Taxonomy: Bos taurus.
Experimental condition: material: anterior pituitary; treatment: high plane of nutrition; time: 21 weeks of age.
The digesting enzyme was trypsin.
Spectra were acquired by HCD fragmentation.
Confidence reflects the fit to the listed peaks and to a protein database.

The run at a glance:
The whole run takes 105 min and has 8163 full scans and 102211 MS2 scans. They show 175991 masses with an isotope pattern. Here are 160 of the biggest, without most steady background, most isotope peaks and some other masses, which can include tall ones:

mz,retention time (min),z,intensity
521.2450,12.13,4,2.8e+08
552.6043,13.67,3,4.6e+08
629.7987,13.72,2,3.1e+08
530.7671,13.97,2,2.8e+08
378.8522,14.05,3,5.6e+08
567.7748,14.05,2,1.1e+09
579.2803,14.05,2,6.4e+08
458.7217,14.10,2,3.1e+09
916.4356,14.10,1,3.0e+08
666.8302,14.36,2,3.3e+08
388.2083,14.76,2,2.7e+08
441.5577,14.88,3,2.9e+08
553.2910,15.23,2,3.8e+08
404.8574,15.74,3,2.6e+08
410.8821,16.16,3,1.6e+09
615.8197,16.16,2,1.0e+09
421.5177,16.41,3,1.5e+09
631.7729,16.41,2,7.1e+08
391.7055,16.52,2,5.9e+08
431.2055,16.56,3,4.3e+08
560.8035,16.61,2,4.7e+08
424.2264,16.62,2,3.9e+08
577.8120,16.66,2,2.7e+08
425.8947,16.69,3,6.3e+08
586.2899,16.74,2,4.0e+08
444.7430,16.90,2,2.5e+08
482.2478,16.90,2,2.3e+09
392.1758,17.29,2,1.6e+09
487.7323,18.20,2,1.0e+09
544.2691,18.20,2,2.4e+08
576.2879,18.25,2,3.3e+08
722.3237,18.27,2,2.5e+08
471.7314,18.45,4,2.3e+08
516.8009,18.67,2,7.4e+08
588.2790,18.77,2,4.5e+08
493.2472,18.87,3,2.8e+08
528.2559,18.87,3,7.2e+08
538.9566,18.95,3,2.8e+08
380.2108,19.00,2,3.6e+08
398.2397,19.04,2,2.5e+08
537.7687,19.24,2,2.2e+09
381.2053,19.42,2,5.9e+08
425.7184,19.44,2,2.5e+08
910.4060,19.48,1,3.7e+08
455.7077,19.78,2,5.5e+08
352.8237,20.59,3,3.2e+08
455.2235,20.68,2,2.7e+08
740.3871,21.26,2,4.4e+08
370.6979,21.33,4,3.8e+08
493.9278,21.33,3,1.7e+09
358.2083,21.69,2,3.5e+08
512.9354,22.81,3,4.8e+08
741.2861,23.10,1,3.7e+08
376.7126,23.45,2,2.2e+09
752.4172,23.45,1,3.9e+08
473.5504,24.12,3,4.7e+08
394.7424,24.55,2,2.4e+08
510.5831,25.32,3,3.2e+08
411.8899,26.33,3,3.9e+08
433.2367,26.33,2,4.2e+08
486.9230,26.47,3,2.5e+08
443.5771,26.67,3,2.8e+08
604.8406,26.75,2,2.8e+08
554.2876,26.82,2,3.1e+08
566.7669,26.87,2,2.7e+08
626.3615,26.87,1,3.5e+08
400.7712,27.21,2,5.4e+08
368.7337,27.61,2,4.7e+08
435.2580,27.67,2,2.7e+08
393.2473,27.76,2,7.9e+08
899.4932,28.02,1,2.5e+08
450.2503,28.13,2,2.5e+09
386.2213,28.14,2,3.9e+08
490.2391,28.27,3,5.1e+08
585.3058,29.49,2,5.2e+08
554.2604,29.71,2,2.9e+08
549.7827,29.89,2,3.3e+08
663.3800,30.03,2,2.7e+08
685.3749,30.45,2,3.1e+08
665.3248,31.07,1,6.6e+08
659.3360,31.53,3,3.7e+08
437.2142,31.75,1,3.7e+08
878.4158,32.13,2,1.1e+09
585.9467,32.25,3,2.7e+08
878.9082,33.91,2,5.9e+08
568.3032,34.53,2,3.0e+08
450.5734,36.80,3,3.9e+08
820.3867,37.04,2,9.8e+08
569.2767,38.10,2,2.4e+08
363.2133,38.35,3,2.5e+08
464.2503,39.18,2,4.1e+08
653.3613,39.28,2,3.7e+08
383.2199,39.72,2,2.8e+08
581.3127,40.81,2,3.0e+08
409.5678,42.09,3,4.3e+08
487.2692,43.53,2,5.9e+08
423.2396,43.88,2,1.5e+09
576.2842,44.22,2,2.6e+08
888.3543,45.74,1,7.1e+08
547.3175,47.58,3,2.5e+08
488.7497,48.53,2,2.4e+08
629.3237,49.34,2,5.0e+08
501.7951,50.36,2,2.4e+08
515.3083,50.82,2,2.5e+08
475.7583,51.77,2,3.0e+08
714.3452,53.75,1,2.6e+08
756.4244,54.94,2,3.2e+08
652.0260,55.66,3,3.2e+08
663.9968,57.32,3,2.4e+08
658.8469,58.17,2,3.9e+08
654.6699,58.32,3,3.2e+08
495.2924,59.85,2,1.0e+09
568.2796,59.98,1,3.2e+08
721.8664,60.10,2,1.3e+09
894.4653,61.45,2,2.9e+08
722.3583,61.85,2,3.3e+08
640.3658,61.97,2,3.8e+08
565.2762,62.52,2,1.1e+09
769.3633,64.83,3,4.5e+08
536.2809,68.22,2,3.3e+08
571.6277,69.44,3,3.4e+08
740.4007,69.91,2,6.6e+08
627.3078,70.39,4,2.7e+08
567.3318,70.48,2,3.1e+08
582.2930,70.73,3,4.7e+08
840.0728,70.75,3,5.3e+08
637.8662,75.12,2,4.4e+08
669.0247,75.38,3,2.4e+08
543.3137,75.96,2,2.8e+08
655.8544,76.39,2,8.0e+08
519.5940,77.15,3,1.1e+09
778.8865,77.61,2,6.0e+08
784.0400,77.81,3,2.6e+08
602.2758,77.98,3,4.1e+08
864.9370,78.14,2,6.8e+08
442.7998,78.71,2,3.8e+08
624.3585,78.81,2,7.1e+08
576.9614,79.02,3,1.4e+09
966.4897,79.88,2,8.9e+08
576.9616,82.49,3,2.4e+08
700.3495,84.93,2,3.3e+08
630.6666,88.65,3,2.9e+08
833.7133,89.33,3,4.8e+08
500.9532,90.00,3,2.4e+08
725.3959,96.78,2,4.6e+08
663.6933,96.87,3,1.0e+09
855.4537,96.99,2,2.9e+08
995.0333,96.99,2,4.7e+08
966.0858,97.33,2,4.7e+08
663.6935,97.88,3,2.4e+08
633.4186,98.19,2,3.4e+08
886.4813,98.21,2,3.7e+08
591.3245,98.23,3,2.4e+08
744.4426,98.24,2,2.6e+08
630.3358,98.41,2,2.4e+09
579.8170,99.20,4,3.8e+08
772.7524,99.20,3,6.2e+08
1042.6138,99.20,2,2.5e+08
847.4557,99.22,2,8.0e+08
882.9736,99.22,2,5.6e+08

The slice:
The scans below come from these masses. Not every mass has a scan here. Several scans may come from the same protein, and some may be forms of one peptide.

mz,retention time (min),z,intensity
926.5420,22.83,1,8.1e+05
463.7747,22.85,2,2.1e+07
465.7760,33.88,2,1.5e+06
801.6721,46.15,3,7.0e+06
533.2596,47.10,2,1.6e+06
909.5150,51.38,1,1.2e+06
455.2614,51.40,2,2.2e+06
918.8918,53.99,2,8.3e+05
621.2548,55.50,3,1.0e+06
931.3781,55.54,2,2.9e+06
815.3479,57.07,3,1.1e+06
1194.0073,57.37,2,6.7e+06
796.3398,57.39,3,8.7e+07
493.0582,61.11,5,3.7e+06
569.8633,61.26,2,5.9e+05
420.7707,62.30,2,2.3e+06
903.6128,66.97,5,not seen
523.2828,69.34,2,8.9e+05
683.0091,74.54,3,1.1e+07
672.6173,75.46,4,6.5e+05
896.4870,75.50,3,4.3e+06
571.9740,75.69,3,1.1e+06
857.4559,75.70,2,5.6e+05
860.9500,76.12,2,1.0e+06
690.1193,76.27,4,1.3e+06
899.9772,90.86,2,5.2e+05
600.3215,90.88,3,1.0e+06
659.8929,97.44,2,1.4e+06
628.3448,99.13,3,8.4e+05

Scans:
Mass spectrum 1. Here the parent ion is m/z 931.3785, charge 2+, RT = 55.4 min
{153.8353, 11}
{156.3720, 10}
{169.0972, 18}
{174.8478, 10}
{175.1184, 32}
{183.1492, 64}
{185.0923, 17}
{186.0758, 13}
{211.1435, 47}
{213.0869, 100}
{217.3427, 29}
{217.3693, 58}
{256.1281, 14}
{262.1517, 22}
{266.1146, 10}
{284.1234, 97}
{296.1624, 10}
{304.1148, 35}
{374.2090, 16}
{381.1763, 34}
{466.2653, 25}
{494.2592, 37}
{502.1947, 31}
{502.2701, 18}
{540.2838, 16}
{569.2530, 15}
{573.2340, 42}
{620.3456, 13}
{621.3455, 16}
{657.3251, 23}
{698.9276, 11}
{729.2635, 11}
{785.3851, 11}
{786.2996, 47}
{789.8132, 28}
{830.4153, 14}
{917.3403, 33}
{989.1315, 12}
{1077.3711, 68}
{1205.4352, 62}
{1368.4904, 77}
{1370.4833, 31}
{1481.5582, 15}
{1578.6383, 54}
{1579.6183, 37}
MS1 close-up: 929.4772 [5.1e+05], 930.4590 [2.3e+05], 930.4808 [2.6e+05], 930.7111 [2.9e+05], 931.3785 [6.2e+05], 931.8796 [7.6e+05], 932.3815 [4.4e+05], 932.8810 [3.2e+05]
Possible identities: {"PDAPIYQC[Carbamidomethyl]MGC[Carbamidomethyl]C[Carbamidomethyl]FSR": "almost certain"}
Peak assignments: 213.0869 b2, 284.1234 b3, 1368.4904 y10, 1077.3711 y8, 183.1492 internal PI-CO, 1205.4352 y9, 1578.6383 y12, 211.1435 internal PI, 786.2996 y6, 494.2592 b5, 381.1763 b4, 917.3403 y7, 175.1184 y1, 789.8132 y12++, 466.2653 a5, 657.3251 b6, 262.1517 y2, 169.0972 internal AP, 185.0923 a2, 374.2090 internal PIY, 569.2530 y4, 256.1281 a3, 785.3851 b7, 266.1146 b3-H2O

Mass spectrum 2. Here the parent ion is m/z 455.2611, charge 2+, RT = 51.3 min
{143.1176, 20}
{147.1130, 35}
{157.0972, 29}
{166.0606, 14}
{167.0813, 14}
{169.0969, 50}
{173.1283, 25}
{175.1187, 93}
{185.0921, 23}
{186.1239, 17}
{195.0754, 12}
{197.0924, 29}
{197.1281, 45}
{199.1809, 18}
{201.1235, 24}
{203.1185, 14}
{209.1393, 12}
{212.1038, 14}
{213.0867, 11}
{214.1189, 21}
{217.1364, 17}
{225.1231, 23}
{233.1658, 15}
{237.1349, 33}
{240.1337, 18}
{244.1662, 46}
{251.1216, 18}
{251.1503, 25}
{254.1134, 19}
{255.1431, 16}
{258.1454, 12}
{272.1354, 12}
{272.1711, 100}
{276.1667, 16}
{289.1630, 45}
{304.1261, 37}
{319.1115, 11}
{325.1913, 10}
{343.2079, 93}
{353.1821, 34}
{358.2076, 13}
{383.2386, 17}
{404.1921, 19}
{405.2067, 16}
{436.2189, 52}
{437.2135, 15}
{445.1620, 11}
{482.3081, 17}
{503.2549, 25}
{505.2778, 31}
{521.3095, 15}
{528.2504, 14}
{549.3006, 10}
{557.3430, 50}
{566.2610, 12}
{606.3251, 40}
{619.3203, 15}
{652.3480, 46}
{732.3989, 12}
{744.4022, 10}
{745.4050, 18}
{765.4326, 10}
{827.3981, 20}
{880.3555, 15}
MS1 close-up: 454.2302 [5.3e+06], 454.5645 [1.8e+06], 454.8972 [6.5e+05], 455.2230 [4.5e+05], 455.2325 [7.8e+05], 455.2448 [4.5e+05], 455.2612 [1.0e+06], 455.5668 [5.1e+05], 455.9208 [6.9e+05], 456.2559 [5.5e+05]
Possible identities: {"[Gln->pyro-Glu]-QLQTLAPR": "almost certain"}
Peak assignments: 272.1711 y2, 175.1187 y1, 343.2079 y3, 436.2189 b4-H2O, 557.3430 y5, 197.1281 a2, 353.1821 b3, 225.1231 b2, 255.1431 y2-NH3, 549.3006 b5-H2O
Probably co-isolated: GSLFFNPK, charge 2, m/z 455.25; its peaks: 147.1130 y1, 244.1662 y2, 258.1454 b3, 358.2076 y3, 505.2778 y4, 652.3480 y5, 765.4326 y6

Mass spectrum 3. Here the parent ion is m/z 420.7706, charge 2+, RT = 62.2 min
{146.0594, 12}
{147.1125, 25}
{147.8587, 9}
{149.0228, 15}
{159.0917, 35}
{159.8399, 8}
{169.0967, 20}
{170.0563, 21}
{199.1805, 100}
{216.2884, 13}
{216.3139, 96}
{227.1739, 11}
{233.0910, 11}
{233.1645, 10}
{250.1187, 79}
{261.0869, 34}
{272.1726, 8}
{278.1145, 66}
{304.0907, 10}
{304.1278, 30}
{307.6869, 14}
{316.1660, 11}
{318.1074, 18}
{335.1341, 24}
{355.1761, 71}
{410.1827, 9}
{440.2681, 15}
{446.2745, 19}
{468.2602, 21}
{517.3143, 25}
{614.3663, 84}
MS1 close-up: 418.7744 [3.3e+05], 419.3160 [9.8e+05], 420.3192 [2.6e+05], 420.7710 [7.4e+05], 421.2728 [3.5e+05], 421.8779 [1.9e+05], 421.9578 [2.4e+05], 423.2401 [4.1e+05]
Possible identities: {"LLPAWIK": "highly likely"}
Peak assignments: 199.1805 a2, 614.3663 y5, 355.1761 internal PAW, 159.0917 Imm-W, 517.3143 y4, 147.1125 y1, 468.2602 internal LPAW, 446.2745 y3, 307.6869 y5++, 227.1739 b2

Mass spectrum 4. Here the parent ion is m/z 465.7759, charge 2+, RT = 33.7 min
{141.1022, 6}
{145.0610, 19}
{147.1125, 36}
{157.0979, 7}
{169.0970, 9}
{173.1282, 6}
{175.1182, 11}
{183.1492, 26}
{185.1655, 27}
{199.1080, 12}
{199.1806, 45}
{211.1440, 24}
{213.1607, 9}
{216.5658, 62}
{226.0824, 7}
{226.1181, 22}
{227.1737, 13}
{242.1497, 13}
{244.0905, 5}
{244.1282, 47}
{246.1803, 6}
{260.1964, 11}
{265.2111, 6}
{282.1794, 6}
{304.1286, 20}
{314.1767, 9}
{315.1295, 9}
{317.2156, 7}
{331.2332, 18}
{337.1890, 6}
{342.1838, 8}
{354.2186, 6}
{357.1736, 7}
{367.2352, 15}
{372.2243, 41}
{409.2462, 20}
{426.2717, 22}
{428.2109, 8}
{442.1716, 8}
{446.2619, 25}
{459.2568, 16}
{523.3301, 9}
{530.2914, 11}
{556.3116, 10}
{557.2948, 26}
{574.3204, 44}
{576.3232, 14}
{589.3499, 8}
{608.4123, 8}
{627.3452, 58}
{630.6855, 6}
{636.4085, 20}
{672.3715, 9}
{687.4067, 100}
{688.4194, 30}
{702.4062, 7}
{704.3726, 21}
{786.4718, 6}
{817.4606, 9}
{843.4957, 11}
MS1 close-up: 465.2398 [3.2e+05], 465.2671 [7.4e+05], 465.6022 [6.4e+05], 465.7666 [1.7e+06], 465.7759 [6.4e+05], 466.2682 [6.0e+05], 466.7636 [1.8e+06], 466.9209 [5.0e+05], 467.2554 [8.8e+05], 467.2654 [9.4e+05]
Possible identities: {"LLQMQAVK": "highly likely"}
Peak assignments: 199.1806 a2, 147.1125 y1, 704.3726 y6, 576.3232 y5, 227.1737 b2, 817.4606 y7, 317.2156 y3, 246.1803 y2

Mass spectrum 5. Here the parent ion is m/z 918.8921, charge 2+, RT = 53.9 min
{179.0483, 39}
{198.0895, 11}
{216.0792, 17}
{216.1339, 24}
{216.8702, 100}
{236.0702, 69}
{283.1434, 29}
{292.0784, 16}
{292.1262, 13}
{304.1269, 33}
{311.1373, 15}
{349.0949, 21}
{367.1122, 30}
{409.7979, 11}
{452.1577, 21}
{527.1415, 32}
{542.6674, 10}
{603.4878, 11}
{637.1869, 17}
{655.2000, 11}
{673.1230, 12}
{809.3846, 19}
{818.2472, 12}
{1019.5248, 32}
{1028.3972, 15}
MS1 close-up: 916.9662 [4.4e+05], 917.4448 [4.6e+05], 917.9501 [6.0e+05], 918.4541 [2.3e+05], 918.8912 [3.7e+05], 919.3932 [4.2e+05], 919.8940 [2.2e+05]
Possible identities: {"YFSKPDAPIYQC[Carbamidomethyl]MGC[Carbamidomethyl]": "almost certain"}
Peak assignments: 236.0702 y2, 179.0483 y1, 527.1415 y4, 1019.5248 b9, 367.1122 y3, 283.1434 a2, 216.1339 internal SK, 452.1577 internal YQC[Carbamidomethyl], 809.3846 b7, 292.0784 internal C[Carbamidomethyl]M, 311.1373 b2, 1028.3972 y8, 655.2000 y5

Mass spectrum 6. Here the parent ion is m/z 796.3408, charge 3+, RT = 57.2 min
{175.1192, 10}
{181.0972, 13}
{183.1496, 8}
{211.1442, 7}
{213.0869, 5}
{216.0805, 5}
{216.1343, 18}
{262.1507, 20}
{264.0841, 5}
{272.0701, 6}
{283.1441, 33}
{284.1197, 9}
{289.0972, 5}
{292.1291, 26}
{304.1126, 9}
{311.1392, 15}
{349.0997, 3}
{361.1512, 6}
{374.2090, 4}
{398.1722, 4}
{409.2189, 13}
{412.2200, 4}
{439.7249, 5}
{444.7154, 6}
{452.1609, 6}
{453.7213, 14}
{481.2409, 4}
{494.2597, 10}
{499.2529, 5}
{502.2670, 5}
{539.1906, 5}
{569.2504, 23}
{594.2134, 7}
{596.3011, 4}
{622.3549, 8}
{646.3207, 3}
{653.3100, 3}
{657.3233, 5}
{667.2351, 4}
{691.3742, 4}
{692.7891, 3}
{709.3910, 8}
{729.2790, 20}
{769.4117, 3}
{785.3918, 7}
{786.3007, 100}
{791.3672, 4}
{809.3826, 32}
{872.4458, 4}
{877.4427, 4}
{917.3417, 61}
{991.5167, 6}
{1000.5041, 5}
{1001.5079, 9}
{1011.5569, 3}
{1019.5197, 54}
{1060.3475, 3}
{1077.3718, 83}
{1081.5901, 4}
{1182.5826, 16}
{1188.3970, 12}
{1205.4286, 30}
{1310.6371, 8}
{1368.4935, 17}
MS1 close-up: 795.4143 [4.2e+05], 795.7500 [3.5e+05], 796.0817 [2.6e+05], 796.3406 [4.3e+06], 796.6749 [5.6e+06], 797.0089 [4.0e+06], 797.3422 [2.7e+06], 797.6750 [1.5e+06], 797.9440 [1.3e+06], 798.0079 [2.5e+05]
Compared with scan 1, the neutral mass is about 525.26 Da heavier. The peaks in common include scan 1's y1, y2, y4, y6, y7, y8, y9 and y10. Moved by the same mass: that scan's b3 to 809.3826 (b7 here), b5 to 1019.5197 (b9 here), b6 to 1182.5826 (b10 here), b7 to 1310.6371 (b11 here).
Possible identities: {"YFSKPDAPIYQC[Carbamidomethyl]MGC[Carbamidomethyl]C[Carbamidomethyl]FSR": "almost certain"}
Peak assignments: 786.3007 y6, 1077.3718 y8, 917.3417 y7, 1019.5197 b9, 283.1441 a2, 809.3826 b7, 1205.4286 y9, 292.1291 internal YQ, 569.2504 y4, 729.2790 y5, 262.1507 y2, 216.1343 internal SK, 1368.4935 y10, 1182.5826 b10, 311.1392 b2, 453.7213 b8++, 409.2189 y3, 1188.3970 y9-NH3, 175.1192 y1, 494.2597 internal PDAPI, 1001.5079 b9-H2O, 183.1496 internal PI-CO, 1310.6371 b11, 211.1442 internal PI, 594.2134 y9-H2O++, 444.7154 b8-H2O++, 452.1609 internal YQC[Carbamidomethyl], 213.0869 internal PD, 657.3233 internal PDAPIY, 502.2670 internal PIYQ, 289.0972 internal QC[Carbamidomethyl], 539.1906 y8++, 412.2200 internal KPDA, 791.3672 b7-H2O, 374.2090 internal PIY, 398.1722 b3, 1060.3475 y8-NH3, 349.0997 internal C[Carbamidomethyl]MG

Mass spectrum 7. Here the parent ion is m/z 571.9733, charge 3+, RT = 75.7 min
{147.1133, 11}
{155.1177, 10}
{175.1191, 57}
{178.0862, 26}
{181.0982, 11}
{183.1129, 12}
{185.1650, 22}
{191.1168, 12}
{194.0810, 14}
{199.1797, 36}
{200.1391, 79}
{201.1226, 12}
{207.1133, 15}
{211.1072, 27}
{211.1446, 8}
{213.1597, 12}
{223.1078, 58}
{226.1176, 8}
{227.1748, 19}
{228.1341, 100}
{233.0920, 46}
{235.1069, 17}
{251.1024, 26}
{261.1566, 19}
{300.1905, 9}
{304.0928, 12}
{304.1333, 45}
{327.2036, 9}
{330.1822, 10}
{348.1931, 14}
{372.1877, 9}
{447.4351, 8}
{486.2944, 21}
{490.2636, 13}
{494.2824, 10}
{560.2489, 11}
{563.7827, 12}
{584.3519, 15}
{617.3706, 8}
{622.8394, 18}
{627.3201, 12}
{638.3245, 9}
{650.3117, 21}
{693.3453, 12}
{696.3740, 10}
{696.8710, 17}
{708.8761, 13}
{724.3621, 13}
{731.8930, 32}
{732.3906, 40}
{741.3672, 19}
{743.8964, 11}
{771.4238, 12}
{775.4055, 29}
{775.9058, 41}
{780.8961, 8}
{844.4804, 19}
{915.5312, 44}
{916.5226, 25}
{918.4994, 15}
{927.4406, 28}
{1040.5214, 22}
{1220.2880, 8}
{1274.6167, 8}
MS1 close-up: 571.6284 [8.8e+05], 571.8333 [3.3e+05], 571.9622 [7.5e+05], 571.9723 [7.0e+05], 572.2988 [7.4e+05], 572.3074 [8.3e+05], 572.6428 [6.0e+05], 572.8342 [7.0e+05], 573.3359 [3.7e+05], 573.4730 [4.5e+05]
Possible identities: {"VQVLSFLWNHTQNK": "almost certain"}
Peak assignments: 228.1341 b2, 200.1391 a2, 775.9058 b13-H2O++ 13C, 775.4055 b13-H2O++, 927.4406 y7, 211.1072 b2-NH3, 1040.5214 y8, 741.3672 y6, 261.1566 y2, 348.1931 internal LSF, 490.2636 y4, 627.3201 y5, 147.1133 y1, 743.8964 y12++, 330.1822 internal LSF-H2O, 372.1877 y3-NH3, 300.1905 internal VLS, 327.2036 b3, 1274.6167 y10

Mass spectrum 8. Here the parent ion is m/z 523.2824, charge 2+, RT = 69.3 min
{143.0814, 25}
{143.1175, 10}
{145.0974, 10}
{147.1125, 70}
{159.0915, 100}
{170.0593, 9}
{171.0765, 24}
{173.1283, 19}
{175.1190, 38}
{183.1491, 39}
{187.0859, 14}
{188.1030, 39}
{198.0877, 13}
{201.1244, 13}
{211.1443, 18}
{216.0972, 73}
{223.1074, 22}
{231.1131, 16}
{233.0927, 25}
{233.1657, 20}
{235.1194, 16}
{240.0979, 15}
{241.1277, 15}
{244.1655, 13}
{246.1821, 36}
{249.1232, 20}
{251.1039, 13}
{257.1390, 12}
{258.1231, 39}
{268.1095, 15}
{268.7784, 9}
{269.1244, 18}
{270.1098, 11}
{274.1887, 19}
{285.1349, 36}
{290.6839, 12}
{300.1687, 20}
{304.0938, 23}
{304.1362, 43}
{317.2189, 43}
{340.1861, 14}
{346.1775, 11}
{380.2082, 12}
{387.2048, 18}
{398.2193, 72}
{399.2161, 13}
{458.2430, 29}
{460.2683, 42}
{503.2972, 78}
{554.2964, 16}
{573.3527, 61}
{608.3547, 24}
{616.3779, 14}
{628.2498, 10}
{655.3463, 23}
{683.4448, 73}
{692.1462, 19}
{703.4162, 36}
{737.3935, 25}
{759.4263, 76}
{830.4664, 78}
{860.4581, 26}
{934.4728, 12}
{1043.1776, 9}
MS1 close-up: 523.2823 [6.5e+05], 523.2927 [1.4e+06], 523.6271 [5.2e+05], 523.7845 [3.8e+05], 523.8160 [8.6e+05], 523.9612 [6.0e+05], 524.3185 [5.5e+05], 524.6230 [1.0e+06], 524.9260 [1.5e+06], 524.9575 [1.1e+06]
Possible identities: {"NTAWLWVR": "almost certain"}
Peak assignments: 159.0915 Imm-W, 830.4664 y6, 759.4263 y5, 216.0972 b2, 573.3527 y4, 460.2683 y3, 188.1030 a2, 175.1190 y1, 274.1887 y2, 269.1244 b3-H2O, 198.0877 b2-H2O, 270.1098 b3-NH3

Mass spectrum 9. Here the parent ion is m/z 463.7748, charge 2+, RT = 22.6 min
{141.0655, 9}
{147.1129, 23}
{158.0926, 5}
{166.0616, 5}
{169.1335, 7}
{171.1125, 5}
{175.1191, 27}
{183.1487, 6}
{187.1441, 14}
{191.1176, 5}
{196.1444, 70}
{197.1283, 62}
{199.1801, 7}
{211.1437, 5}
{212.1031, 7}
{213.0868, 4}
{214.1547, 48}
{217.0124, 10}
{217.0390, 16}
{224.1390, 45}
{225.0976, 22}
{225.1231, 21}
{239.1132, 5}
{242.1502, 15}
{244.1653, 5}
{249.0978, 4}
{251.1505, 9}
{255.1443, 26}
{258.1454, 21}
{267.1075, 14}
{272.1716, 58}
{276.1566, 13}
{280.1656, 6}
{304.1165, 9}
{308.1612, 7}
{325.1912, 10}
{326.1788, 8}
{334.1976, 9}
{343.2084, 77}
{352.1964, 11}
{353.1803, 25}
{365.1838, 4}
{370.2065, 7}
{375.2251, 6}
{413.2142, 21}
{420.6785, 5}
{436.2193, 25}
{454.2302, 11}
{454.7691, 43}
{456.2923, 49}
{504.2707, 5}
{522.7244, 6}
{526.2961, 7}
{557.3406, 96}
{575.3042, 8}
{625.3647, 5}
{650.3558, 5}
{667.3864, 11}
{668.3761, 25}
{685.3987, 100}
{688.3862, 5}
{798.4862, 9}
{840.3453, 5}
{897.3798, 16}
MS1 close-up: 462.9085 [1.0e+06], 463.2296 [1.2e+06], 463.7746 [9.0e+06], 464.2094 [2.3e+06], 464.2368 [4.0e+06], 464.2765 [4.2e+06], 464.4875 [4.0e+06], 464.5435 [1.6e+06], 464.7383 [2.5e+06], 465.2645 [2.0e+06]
Against scan 2, the neutral mass is about 17.03 Da heavier. The peaks in common include that scan's y1, y2, y3 and y5. Moved by the same mass: that scan's b2 to 242.1502, b3 to 370.2065.
Possible identities: {"QLQTLAPR": "almost certain"}
Peak assignments: 685.3987 y6, 557.3406 y5, 343.2084 y3, 272.1716 y2, 456.2923 y4, 214.1547 a2, 224.1390 b2-H2O, 454.7691 parent-H2O++, 175.1191 y1, 255.1443 y2-NH3, 353.1803 b3-NH3, 668.3761 y6-NH3, 225.1231 b2-NH3, 242.1502 b2, 352.1964 b3-H2O, 667.3864 y6-H2O, 454.2302 b4-NH3, 798.4862 y7, 334.1976 y6-H2O++, 326.1788 y3-NH3, 370.2065 b3, 158.0926 y1-NH3

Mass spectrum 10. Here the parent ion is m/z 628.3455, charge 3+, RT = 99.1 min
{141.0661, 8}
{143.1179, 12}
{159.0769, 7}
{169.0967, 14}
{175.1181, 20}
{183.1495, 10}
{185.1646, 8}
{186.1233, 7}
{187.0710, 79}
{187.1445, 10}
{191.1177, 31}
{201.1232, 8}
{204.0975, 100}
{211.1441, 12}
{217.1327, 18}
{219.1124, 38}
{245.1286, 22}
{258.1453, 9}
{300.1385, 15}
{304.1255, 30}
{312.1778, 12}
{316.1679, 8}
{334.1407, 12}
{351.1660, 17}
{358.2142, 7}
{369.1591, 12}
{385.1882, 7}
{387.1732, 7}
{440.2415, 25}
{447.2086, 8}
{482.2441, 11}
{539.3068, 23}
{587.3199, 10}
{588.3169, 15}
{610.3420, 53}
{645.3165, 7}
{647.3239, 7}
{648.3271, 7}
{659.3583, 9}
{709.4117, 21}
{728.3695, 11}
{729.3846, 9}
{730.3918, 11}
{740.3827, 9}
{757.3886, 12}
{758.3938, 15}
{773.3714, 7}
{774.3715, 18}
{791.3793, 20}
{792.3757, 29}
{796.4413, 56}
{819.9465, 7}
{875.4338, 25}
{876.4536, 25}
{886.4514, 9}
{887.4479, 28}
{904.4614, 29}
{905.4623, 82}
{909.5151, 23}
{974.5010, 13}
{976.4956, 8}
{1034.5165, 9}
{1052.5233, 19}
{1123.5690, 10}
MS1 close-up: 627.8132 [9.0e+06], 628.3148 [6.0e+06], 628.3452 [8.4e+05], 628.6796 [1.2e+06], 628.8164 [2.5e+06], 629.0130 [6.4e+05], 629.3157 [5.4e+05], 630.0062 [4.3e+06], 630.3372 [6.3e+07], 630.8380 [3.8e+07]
Possible identities: {"FPLMGLTDVLSVAVQHR": "almost certain"}
Peak assignments: 796.4413 y7, 610.3420 y5, 440.2415 y3, 875.4338 b8, 539.3068 y4, 245.1286 b2, 709.4117 y6, 175.1181 y1, 217.1327 a2, 974.5010 b9, 312.1778 y2, 258.1453 internal SVA, 659.3583 b6, 819.9465 y15++, 358.2142 b3

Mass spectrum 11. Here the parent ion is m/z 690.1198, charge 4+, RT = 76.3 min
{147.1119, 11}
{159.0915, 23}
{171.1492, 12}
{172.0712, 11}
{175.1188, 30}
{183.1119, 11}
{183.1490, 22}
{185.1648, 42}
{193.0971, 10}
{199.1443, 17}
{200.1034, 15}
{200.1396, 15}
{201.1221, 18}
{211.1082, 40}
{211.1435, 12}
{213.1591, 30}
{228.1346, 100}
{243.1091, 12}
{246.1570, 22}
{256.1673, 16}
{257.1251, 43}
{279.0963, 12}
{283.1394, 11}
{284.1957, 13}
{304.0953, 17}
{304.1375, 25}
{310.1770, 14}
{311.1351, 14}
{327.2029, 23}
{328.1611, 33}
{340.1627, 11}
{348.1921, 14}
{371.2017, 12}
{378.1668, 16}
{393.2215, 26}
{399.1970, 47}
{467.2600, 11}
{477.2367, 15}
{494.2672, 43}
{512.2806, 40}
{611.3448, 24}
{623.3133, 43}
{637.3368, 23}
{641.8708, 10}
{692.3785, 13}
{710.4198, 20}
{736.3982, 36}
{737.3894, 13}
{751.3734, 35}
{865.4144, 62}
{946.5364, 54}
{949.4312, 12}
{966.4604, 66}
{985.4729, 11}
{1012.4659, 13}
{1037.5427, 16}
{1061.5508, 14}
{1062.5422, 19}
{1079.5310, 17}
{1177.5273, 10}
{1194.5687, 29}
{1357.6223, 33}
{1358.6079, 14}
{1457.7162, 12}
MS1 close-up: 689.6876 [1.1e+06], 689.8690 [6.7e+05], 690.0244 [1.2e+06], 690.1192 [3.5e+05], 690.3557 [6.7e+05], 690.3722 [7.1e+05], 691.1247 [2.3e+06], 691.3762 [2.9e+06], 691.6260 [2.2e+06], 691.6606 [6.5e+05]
Possible identities: {"VQVLSFLWNHTQNKDPIVANAAYK via the M+1 peak": "highly likely"}
Peak assignments: 228.1346 b2, 946.5364 y9, 257.1251 internal ANA, 211.1082 b2-NH3, 736.3982 y7, 328.1611 internal ANAA, 159.0915 Imm-W, 637.3368 y6, 327.2029 b3, 200.1396 a2, 348.1921 internal LSF, 1061.5508 y10, 310.1770 y2, 284.1957 internal IVA, 371.2017 internal QNK, 147.1119 y1

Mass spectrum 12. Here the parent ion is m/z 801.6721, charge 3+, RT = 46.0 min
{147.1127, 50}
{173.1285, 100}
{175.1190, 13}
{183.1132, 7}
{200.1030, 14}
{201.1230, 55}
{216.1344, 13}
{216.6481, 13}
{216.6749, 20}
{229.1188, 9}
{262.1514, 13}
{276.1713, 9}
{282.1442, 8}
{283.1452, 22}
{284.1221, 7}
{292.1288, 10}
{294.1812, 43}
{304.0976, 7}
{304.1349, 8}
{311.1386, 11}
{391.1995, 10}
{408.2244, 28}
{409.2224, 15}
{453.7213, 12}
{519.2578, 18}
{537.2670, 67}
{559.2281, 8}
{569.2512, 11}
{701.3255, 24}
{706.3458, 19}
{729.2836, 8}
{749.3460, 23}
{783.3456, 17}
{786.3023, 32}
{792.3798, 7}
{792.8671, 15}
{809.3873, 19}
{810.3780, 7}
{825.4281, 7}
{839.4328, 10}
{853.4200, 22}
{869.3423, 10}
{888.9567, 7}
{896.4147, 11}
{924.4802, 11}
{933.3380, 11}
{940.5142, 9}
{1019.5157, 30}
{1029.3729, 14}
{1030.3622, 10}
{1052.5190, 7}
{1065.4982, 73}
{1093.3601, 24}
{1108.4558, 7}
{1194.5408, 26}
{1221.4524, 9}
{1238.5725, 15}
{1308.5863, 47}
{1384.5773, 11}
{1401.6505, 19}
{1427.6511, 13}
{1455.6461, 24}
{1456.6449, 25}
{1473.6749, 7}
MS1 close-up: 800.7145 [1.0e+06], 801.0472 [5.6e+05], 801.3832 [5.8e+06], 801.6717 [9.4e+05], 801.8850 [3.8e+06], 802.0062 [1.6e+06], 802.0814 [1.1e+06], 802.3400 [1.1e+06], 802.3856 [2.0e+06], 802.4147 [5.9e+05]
Relative to scan 6, this peptide measures about 15.99 Da heavier. Shared peaks include that scan's b8++, b9, y1, y2, y3, y4, y5 and y6. Moved by the same mass: that scan's y7 to 933.3380, y8 to 1093.3601.
Possible identities: {"YFSKPDAPIYQC[Carbamidomethyl]M[Oxidation]GC[Carbamidomethyl]C[Carbamidomethyl]FSR": "almost certain"}
Peak assignments: 786.3023 y6, 1019.5157 b9, 1093.3601 y8, 283.1452 a2, 809.3873 b7, 409.2224 y3, 1029.3729 y8-CH4SO, 262.1514 y2, 175.1190 y1, 453.7213 b8++, 933.3380 y7, 311.1386 b2, 569.2512 y4, 869.3423 y7-CH4SO, 729.2836 y5

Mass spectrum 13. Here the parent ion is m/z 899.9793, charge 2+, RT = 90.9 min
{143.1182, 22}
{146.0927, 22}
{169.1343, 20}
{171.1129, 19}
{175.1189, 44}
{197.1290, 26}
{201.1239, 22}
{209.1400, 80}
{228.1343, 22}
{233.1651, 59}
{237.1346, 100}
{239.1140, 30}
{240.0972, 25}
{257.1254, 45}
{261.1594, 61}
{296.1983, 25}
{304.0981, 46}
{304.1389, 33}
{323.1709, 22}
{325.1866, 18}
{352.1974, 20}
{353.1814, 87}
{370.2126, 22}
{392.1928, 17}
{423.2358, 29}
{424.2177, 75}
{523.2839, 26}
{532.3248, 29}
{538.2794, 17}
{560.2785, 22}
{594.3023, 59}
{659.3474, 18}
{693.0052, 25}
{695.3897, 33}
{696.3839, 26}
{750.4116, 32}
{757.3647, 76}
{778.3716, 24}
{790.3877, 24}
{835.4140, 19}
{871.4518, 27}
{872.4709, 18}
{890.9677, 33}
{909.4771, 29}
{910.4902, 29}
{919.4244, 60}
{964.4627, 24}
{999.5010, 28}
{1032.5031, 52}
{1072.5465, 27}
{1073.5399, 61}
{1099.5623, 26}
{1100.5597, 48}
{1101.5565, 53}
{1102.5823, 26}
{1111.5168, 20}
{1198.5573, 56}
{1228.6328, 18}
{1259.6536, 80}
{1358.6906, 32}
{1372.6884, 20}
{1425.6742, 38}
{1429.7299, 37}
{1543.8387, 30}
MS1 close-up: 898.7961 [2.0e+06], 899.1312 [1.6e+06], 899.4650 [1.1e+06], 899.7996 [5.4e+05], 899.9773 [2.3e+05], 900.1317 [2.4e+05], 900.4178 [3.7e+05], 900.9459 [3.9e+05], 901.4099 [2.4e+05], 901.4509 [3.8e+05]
Possible identities: {"QQLAVNLLEMVQQER": "almost certain"}
Peak assignments: 353.1814 b3-NH3, 1259.6536 y10, 424.2177 b4-NH3, 919.4244 y7, 1032.5031 y8, 257.1254 b2, 175.1189 y1, 1429.7299 y12, 890.9677 parent-H2O++, 750.4116 b7-NH3, 1358.6906 y11, 239.1140 b2-H2O, 423.2358 b4-H2O, 523.2839 b5-NH3, 240.0972 b2-NH3, 790.3877 y6, 370.2126 b3, 560.2785 y4, 352.1974 b3-H2O, 659.3474 y5
Probably co-isolated: HVPVVYVDYPGPASLTQIYGTFNR, charge 3, m/z 898.46; its peaks: 237.1346 b2, 532.3248 b5, 594.3023 y5, 695.3897 b6, 757.3647 y6, 909.4771 b8, 1072.5465 b9

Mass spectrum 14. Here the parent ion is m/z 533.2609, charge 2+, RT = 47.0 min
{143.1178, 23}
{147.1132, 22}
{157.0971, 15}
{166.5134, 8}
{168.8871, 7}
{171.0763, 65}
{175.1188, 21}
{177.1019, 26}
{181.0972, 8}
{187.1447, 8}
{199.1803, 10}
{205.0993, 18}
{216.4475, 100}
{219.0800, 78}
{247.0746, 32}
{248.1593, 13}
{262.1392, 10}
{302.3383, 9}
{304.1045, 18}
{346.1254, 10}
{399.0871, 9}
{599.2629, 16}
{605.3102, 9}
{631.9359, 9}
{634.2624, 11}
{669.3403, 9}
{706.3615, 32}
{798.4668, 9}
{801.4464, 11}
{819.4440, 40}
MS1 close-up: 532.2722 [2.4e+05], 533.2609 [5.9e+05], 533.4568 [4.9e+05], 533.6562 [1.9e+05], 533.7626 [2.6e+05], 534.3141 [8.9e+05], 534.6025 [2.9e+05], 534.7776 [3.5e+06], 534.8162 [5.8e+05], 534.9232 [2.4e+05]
Possible identities: {"DMLTDEITK": "almost certain"}
Peak assignments: 219.0800 a2, 819.4440 y7, 247.0746 b2, 706.3615 y6, 147.1132 y1, 248.1593 y2, 346.1254 internal TDE, 605.3102 y5

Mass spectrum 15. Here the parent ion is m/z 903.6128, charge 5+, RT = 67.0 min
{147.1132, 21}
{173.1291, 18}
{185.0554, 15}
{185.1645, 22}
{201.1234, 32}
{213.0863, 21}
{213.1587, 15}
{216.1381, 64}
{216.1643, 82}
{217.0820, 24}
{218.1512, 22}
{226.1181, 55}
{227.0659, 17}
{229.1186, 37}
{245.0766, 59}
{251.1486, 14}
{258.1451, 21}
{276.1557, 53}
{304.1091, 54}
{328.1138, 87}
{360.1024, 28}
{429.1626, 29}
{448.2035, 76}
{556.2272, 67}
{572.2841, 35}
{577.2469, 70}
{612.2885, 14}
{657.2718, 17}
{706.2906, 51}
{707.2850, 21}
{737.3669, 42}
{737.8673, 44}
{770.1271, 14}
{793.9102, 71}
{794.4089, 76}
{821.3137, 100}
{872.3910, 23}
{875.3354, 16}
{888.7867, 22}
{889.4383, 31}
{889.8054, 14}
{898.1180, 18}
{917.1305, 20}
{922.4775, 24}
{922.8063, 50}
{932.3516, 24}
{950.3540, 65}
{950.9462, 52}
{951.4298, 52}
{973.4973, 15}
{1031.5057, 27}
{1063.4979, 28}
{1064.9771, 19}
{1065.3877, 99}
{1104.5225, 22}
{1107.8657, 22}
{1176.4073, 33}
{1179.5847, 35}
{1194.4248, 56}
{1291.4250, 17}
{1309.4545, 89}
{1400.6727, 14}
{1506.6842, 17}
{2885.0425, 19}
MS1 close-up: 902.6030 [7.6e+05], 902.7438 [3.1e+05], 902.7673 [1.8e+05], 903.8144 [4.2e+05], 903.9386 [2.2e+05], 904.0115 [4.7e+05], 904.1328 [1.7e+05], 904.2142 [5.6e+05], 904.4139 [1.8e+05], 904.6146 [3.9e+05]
Possible identities: {"SLSHFGAGDHTILHLPEEVRPEIQTPDDLDEDEDEEGDEK": "highly likely"}
Peak assignments: 821.3137 y7, 1065.3877 y9, 1309.4545 y11, 328.1138 internal PDD, 794.4089 b15++ 13C, 448.2035 y4, 793.9102 b15++, 577.2469 y5, 556.2272 internal PDDLD, 950.3540 y8, 245.0766 internal DE, 1194.4248 y10, 276.1557 y2, 706.2906 y6, 922.8063 b25+++ 13C, 737.8673 b14++ 13C, 737.3669 b14++, 229.1186 internal EV, 572.2841 b5, 1176.4073 y10-H2O, 201.1234 b2, 429.1626 internal TPDD, 360.1024 internal DED, 1031.5057 b28+++, 217.0820 internal DE-CO, 922.4775 b25+++, 932.3516 y8-H2O, 872.3910 b9, 888.7867 b24+++, 258.1451 y2-H2O, 147.1132 y1, 213.0863 internal PD, 173.1291 a2, 227.0659 internal DE-H2O, 875.3354 y15++, 612.2885 b12++, 251.1486 internal LH

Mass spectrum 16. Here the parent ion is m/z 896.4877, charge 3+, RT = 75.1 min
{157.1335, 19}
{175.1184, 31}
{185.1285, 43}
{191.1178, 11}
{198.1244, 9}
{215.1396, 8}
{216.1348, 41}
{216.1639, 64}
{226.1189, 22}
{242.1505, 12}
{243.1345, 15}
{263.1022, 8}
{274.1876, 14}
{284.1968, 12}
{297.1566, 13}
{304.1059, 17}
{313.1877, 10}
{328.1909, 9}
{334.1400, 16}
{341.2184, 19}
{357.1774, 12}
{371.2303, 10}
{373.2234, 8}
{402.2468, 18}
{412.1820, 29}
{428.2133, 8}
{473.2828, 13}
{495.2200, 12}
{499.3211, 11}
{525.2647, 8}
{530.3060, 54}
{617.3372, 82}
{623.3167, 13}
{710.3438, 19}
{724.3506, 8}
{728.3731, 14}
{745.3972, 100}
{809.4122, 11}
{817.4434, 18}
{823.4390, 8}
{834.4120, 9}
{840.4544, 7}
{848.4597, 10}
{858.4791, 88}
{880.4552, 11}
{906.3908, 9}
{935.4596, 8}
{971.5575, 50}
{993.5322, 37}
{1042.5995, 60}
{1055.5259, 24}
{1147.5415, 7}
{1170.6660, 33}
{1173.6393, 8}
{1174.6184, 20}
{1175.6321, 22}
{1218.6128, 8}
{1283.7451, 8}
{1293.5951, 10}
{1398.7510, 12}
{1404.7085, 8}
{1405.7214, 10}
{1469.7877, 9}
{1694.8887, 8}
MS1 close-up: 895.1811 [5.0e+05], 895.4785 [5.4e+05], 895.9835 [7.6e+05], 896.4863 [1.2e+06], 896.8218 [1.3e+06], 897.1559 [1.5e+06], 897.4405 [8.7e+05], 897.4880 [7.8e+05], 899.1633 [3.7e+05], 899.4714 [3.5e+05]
Possible identities: {"IAVSKPN[Deamidated]GPQPQADLQALLQSGAQVR": "highly likely"}
Peak assignments: 745.3972 y7, 858.4791 y8, 617.3372 y6, 1042.5995 y10, 530.3060 y5, 971.5575 y9, 185.1285 b2, 216.1348 internal SK, 993.5322 b10, 1170.6660 y11, 175.1184 y1, 412.1820 internal PQAD, 226.1189 internal PQ, 157.1335 a2, 402.2468 y3, 728.3731 y7-NH3, 274.1876 y2, 297.1566 internal PQA, 473.2828 y4, 495.2200 internal PN[Deamidated]GPQ, 1398.7510 y13, 242.1505 internal LQ, 284.1968 b3, 357.1774 internal DLQ, 499.3211 b5, 848.4597 b9-NH3, 1405.7214 b14 13C, 371.2303 b4, 313.1877 internal SKP, 198.1244 internal PQ-CO, 1469.7877 y14, 823.4390 b16++, 1694.8887 y16, 525.2647 internal PQADL, 1283.7451 y12, 1404.7085 b14, 428.2133 internal SKPN[Deamidated], 840.4544 y8-H2O

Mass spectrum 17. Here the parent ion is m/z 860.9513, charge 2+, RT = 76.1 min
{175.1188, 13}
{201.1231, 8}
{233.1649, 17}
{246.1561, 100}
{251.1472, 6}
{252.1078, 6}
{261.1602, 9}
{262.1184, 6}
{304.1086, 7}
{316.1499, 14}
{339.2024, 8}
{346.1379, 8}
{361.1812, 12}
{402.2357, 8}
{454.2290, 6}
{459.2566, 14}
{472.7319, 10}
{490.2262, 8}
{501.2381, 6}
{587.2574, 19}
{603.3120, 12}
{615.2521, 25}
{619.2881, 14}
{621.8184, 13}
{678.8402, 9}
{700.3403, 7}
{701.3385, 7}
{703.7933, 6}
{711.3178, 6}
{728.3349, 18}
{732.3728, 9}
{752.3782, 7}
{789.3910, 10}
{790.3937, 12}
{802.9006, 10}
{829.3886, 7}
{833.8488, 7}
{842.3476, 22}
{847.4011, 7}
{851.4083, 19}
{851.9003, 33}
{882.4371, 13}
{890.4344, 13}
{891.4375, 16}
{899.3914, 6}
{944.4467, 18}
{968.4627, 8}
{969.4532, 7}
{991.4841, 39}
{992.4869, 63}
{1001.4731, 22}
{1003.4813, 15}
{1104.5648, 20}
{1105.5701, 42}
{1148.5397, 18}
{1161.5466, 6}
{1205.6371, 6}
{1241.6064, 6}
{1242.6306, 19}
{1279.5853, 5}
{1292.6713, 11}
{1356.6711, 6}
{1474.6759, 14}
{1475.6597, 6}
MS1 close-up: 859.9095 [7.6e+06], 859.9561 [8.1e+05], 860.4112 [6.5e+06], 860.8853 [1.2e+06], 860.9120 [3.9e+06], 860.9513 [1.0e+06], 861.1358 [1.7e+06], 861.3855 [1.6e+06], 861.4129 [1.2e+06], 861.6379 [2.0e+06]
Possible identities: {"LSDISSQQMNLLLMK": "highly likely"}
Peak assignments: 316.1499 b3, 1292.6713 y11, 201.1231 b2, 752.3782 y13-NH3++, 1205.6371 y10
Probably co-isolated: DTFNHLTTWLEDAR, charge 2, m/z 859.91; its peaks: 175.1188 y1, 246.1561 y2, 361.1812 y3, 490.2262 y4, 603.3120 y5, 615.2521 b5, 728.3349 b6, 789.3910 y6, 829.3886 b7, 890.4344 y7, 991.4841 y8, 1104.5648 y9

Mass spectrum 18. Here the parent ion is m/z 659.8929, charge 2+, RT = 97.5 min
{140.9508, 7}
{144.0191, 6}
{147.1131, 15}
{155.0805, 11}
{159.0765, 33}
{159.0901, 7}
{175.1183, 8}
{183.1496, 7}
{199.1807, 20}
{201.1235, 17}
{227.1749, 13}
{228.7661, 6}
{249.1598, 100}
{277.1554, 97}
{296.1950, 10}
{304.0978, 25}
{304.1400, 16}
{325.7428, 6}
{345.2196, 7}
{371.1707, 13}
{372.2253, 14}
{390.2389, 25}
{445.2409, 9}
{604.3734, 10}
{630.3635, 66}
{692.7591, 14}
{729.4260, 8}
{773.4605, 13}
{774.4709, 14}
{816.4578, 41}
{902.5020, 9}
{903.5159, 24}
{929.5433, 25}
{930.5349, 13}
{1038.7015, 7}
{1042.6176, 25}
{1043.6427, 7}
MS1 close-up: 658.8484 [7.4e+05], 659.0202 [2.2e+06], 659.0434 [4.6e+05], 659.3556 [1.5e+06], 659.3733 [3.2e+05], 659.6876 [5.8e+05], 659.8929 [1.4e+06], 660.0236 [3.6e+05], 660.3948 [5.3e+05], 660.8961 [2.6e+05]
Possible identities: {"YLLLSVPSWIK": "almost certain"}
Peak assignments: 249.1598 a2, 277.1554 b2, 630.3635 y5, 816.4578 y7, 1042.6176 y9, 929.5433 y8, 390.2389 b3, 199.1807 internal LL-CO, 201.1235 internal LS, 147.1131 y1, 372.2253 b3-H2O, 371.1707 internal PSW, 227.1749 internal LL, 729.4260 y6, 159.0901 Imm-W

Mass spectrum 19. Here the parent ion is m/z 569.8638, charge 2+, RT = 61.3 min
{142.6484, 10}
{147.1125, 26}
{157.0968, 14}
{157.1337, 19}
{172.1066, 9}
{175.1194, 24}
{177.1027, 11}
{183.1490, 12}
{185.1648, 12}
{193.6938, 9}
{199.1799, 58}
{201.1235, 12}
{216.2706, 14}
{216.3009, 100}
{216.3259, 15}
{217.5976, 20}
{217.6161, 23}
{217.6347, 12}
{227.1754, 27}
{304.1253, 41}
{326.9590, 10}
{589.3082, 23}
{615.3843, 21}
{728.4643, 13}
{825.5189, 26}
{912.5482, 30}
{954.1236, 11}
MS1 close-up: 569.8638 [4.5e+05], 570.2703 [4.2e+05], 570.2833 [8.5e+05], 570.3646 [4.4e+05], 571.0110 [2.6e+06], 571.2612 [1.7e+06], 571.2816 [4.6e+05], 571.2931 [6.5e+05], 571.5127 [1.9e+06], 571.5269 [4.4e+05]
Possible identities: {"LLSPLVQQLK": "almost certain"}
Peak assignments: 199.1799 a2, 912.5482 y8, 227.1754 b2, 825.5189 y7, 147.1125 y1, 615.3843 y5, 728.4643 y6

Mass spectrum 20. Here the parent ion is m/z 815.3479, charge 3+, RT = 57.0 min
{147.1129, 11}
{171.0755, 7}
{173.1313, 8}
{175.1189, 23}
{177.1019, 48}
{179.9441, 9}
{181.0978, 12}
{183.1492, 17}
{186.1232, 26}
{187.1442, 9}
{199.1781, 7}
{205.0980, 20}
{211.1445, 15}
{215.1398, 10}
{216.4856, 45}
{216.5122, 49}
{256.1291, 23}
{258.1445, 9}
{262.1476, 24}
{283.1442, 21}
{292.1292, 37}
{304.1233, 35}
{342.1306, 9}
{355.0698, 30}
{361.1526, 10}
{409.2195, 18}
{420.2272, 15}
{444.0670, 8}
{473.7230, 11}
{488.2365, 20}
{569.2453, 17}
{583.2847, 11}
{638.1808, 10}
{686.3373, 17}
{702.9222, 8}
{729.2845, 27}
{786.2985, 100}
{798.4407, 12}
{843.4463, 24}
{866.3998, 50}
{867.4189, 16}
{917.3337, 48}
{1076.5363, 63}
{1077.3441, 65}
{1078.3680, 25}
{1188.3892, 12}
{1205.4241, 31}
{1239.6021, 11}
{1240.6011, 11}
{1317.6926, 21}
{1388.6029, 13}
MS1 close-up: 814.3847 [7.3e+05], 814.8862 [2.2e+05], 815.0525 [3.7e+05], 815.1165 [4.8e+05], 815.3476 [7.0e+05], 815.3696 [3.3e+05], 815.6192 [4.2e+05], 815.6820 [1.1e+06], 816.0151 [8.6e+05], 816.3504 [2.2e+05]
Compared with scan 6, the neutral mass is about 57.02 Da heavier. Recurring here: that scan's y1, y2, y3, y4, y5, y6, y7 and y9. Shifted by that mass: scan 6's b7 to 866.3998, b9 to 1076.5363, b10 to 1239.6021.
Possible identities: {"[Carbamidomethyl]-YFSKPDAPIYQC[Carbamidomethyl]MGC[Carbamidomethyl]C[Carbamidomethyl]FSR": "about even", "YFSK[Carbamidomethyl]PDAPIYQC[Carbamidomethyl]MGC[Carbamidomethyl]C[Carbamidomethyl]FSR": "less likely"}
Same sequence; the site is what is uncertain.
Peak assignments (best match): 786.2985 y6, 1076.5363 b9, 866.3998 b7, 917.3337 y7, 1205.4241 y9, 729.2845 y5, 262.1476 y2, 175.1189 y1, 283.1442 b4-H2O++, 409.2195 y3, 569.2453 y4, 1188.3892 y9-NH3, 1240.6011 b10 13C, 1239.6021 b10, 473.7230 b8-NH3++, 583.2847 b4

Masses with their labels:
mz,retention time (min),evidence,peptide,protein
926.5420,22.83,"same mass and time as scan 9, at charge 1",QLQTLAPR,PLD3
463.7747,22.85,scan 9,QLQTLAPR,PLD3
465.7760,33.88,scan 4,LLQMQAVK,FOCAD
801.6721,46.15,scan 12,YFSKPDAPIYQC[Carbamidomethyl]M[Oxidation]GC[Carbamidomethyl]C[Carbamidomethyl]FSR,CGA
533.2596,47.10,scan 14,DMLTDEITK,FOCAD
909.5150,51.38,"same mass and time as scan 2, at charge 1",[Gln->pyro-Glu]-QLQTLAPR,PLD3
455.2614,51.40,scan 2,[Gln->pyro-Glu]-QLQTLAPR,PLD3
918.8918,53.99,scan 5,YFSKPDAPIYQC[Carbamidomethyl]MGC[Carbamidomethyl],CGA
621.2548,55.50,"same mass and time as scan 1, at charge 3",PDAPIYQC[Carbamidomethyl]MGC[Carbamidomethyl]C[Carbamidomethyl]FSR,CGA
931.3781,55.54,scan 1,PDAPIYQC[Carbamidomethyl]MGC[Carbamidomethyl]C[Carbamidomethyl]FSR,CGA
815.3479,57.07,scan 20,[Carbamidomethyl]-YFSKPDAPIYQC[Carbamidomethyl]MGC[Carbamidomethyl]C[Carbamidomethyl]FSR (uncertain),"CGA, if the peptide is right"
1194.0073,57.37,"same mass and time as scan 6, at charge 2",YFSKPDAPIYQC[Carbamidomethyl]MGC[Carbamidomethyl]C[Carbamidomethyl]FSR,CGA
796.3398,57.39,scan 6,YFSKPDAPIYQC[Carbamidomethyl]MGC[Carbamidomethyl]C[Carbamidomethyl]FSR,CGA
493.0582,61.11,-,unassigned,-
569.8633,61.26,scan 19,LLSPLVQQLK,WNK2
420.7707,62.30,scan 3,LLPAWIK,FOCAD
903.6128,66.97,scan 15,SLSHFGAGDHTILHLPEEVRPEIQTPDDLDEDEDEEGDEK,FOCAD
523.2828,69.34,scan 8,NTAWLWVR,FOCAD
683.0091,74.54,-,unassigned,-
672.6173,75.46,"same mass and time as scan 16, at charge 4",IAVSKPN[Deamidated]GPQPQADLQALLQSGAQVR,PLD3
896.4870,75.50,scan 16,IAVSKPN[Deamidated]GPQPQADLQALLQSGAQVR,PLD3
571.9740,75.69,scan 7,VQVLSFLWNHTQNK,FOCAD
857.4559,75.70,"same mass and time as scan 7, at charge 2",VQVLSFLWNHTQNK,FOCAD
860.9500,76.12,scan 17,LSDISSQQMNLLLMK,FOCAD
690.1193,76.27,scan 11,VQVLSFLWNHTQNKDPIVANAAYK via the M+1 peak,FOCAD
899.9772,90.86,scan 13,QQLAVNLLEMVQQER,FOCAD
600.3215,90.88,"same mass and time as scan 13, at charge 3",QQLAVNLLEMVQQER,FOCAD
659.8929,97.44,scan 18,YLLLSVPSWIK,FOCAD
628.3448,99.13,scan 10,FPLMGLTDVLSVAVQHR,FOCAD

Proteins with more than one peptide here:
- Scans 1, 5, 6 and 12: 3 peptides of Glycoprotein hormones alpha chain (CGA, P01217). These scans cover residues 45-63 of its 120 residues. Scan 20 may belong here too.
- Scans 2, 9 and 16: 2 peptides of 5'-3' exonuclease PLD3 (PLD3, Q2KJJ8). These scans cover residues 150-157 and 163-188 of its 490 residues.
- Scans 3, 4, 7, 8, 10, 11, 13, 14, 15, 17 and 18: 11 peptides of Focadhesin (FOCAD, A0A3Q1MN26). These scans cover residues 164-171, 434-448, 745-808, 991-1007, 1165-1179, 1315-1321, 1525-1535 and 1655-1671 of its 1861 residues.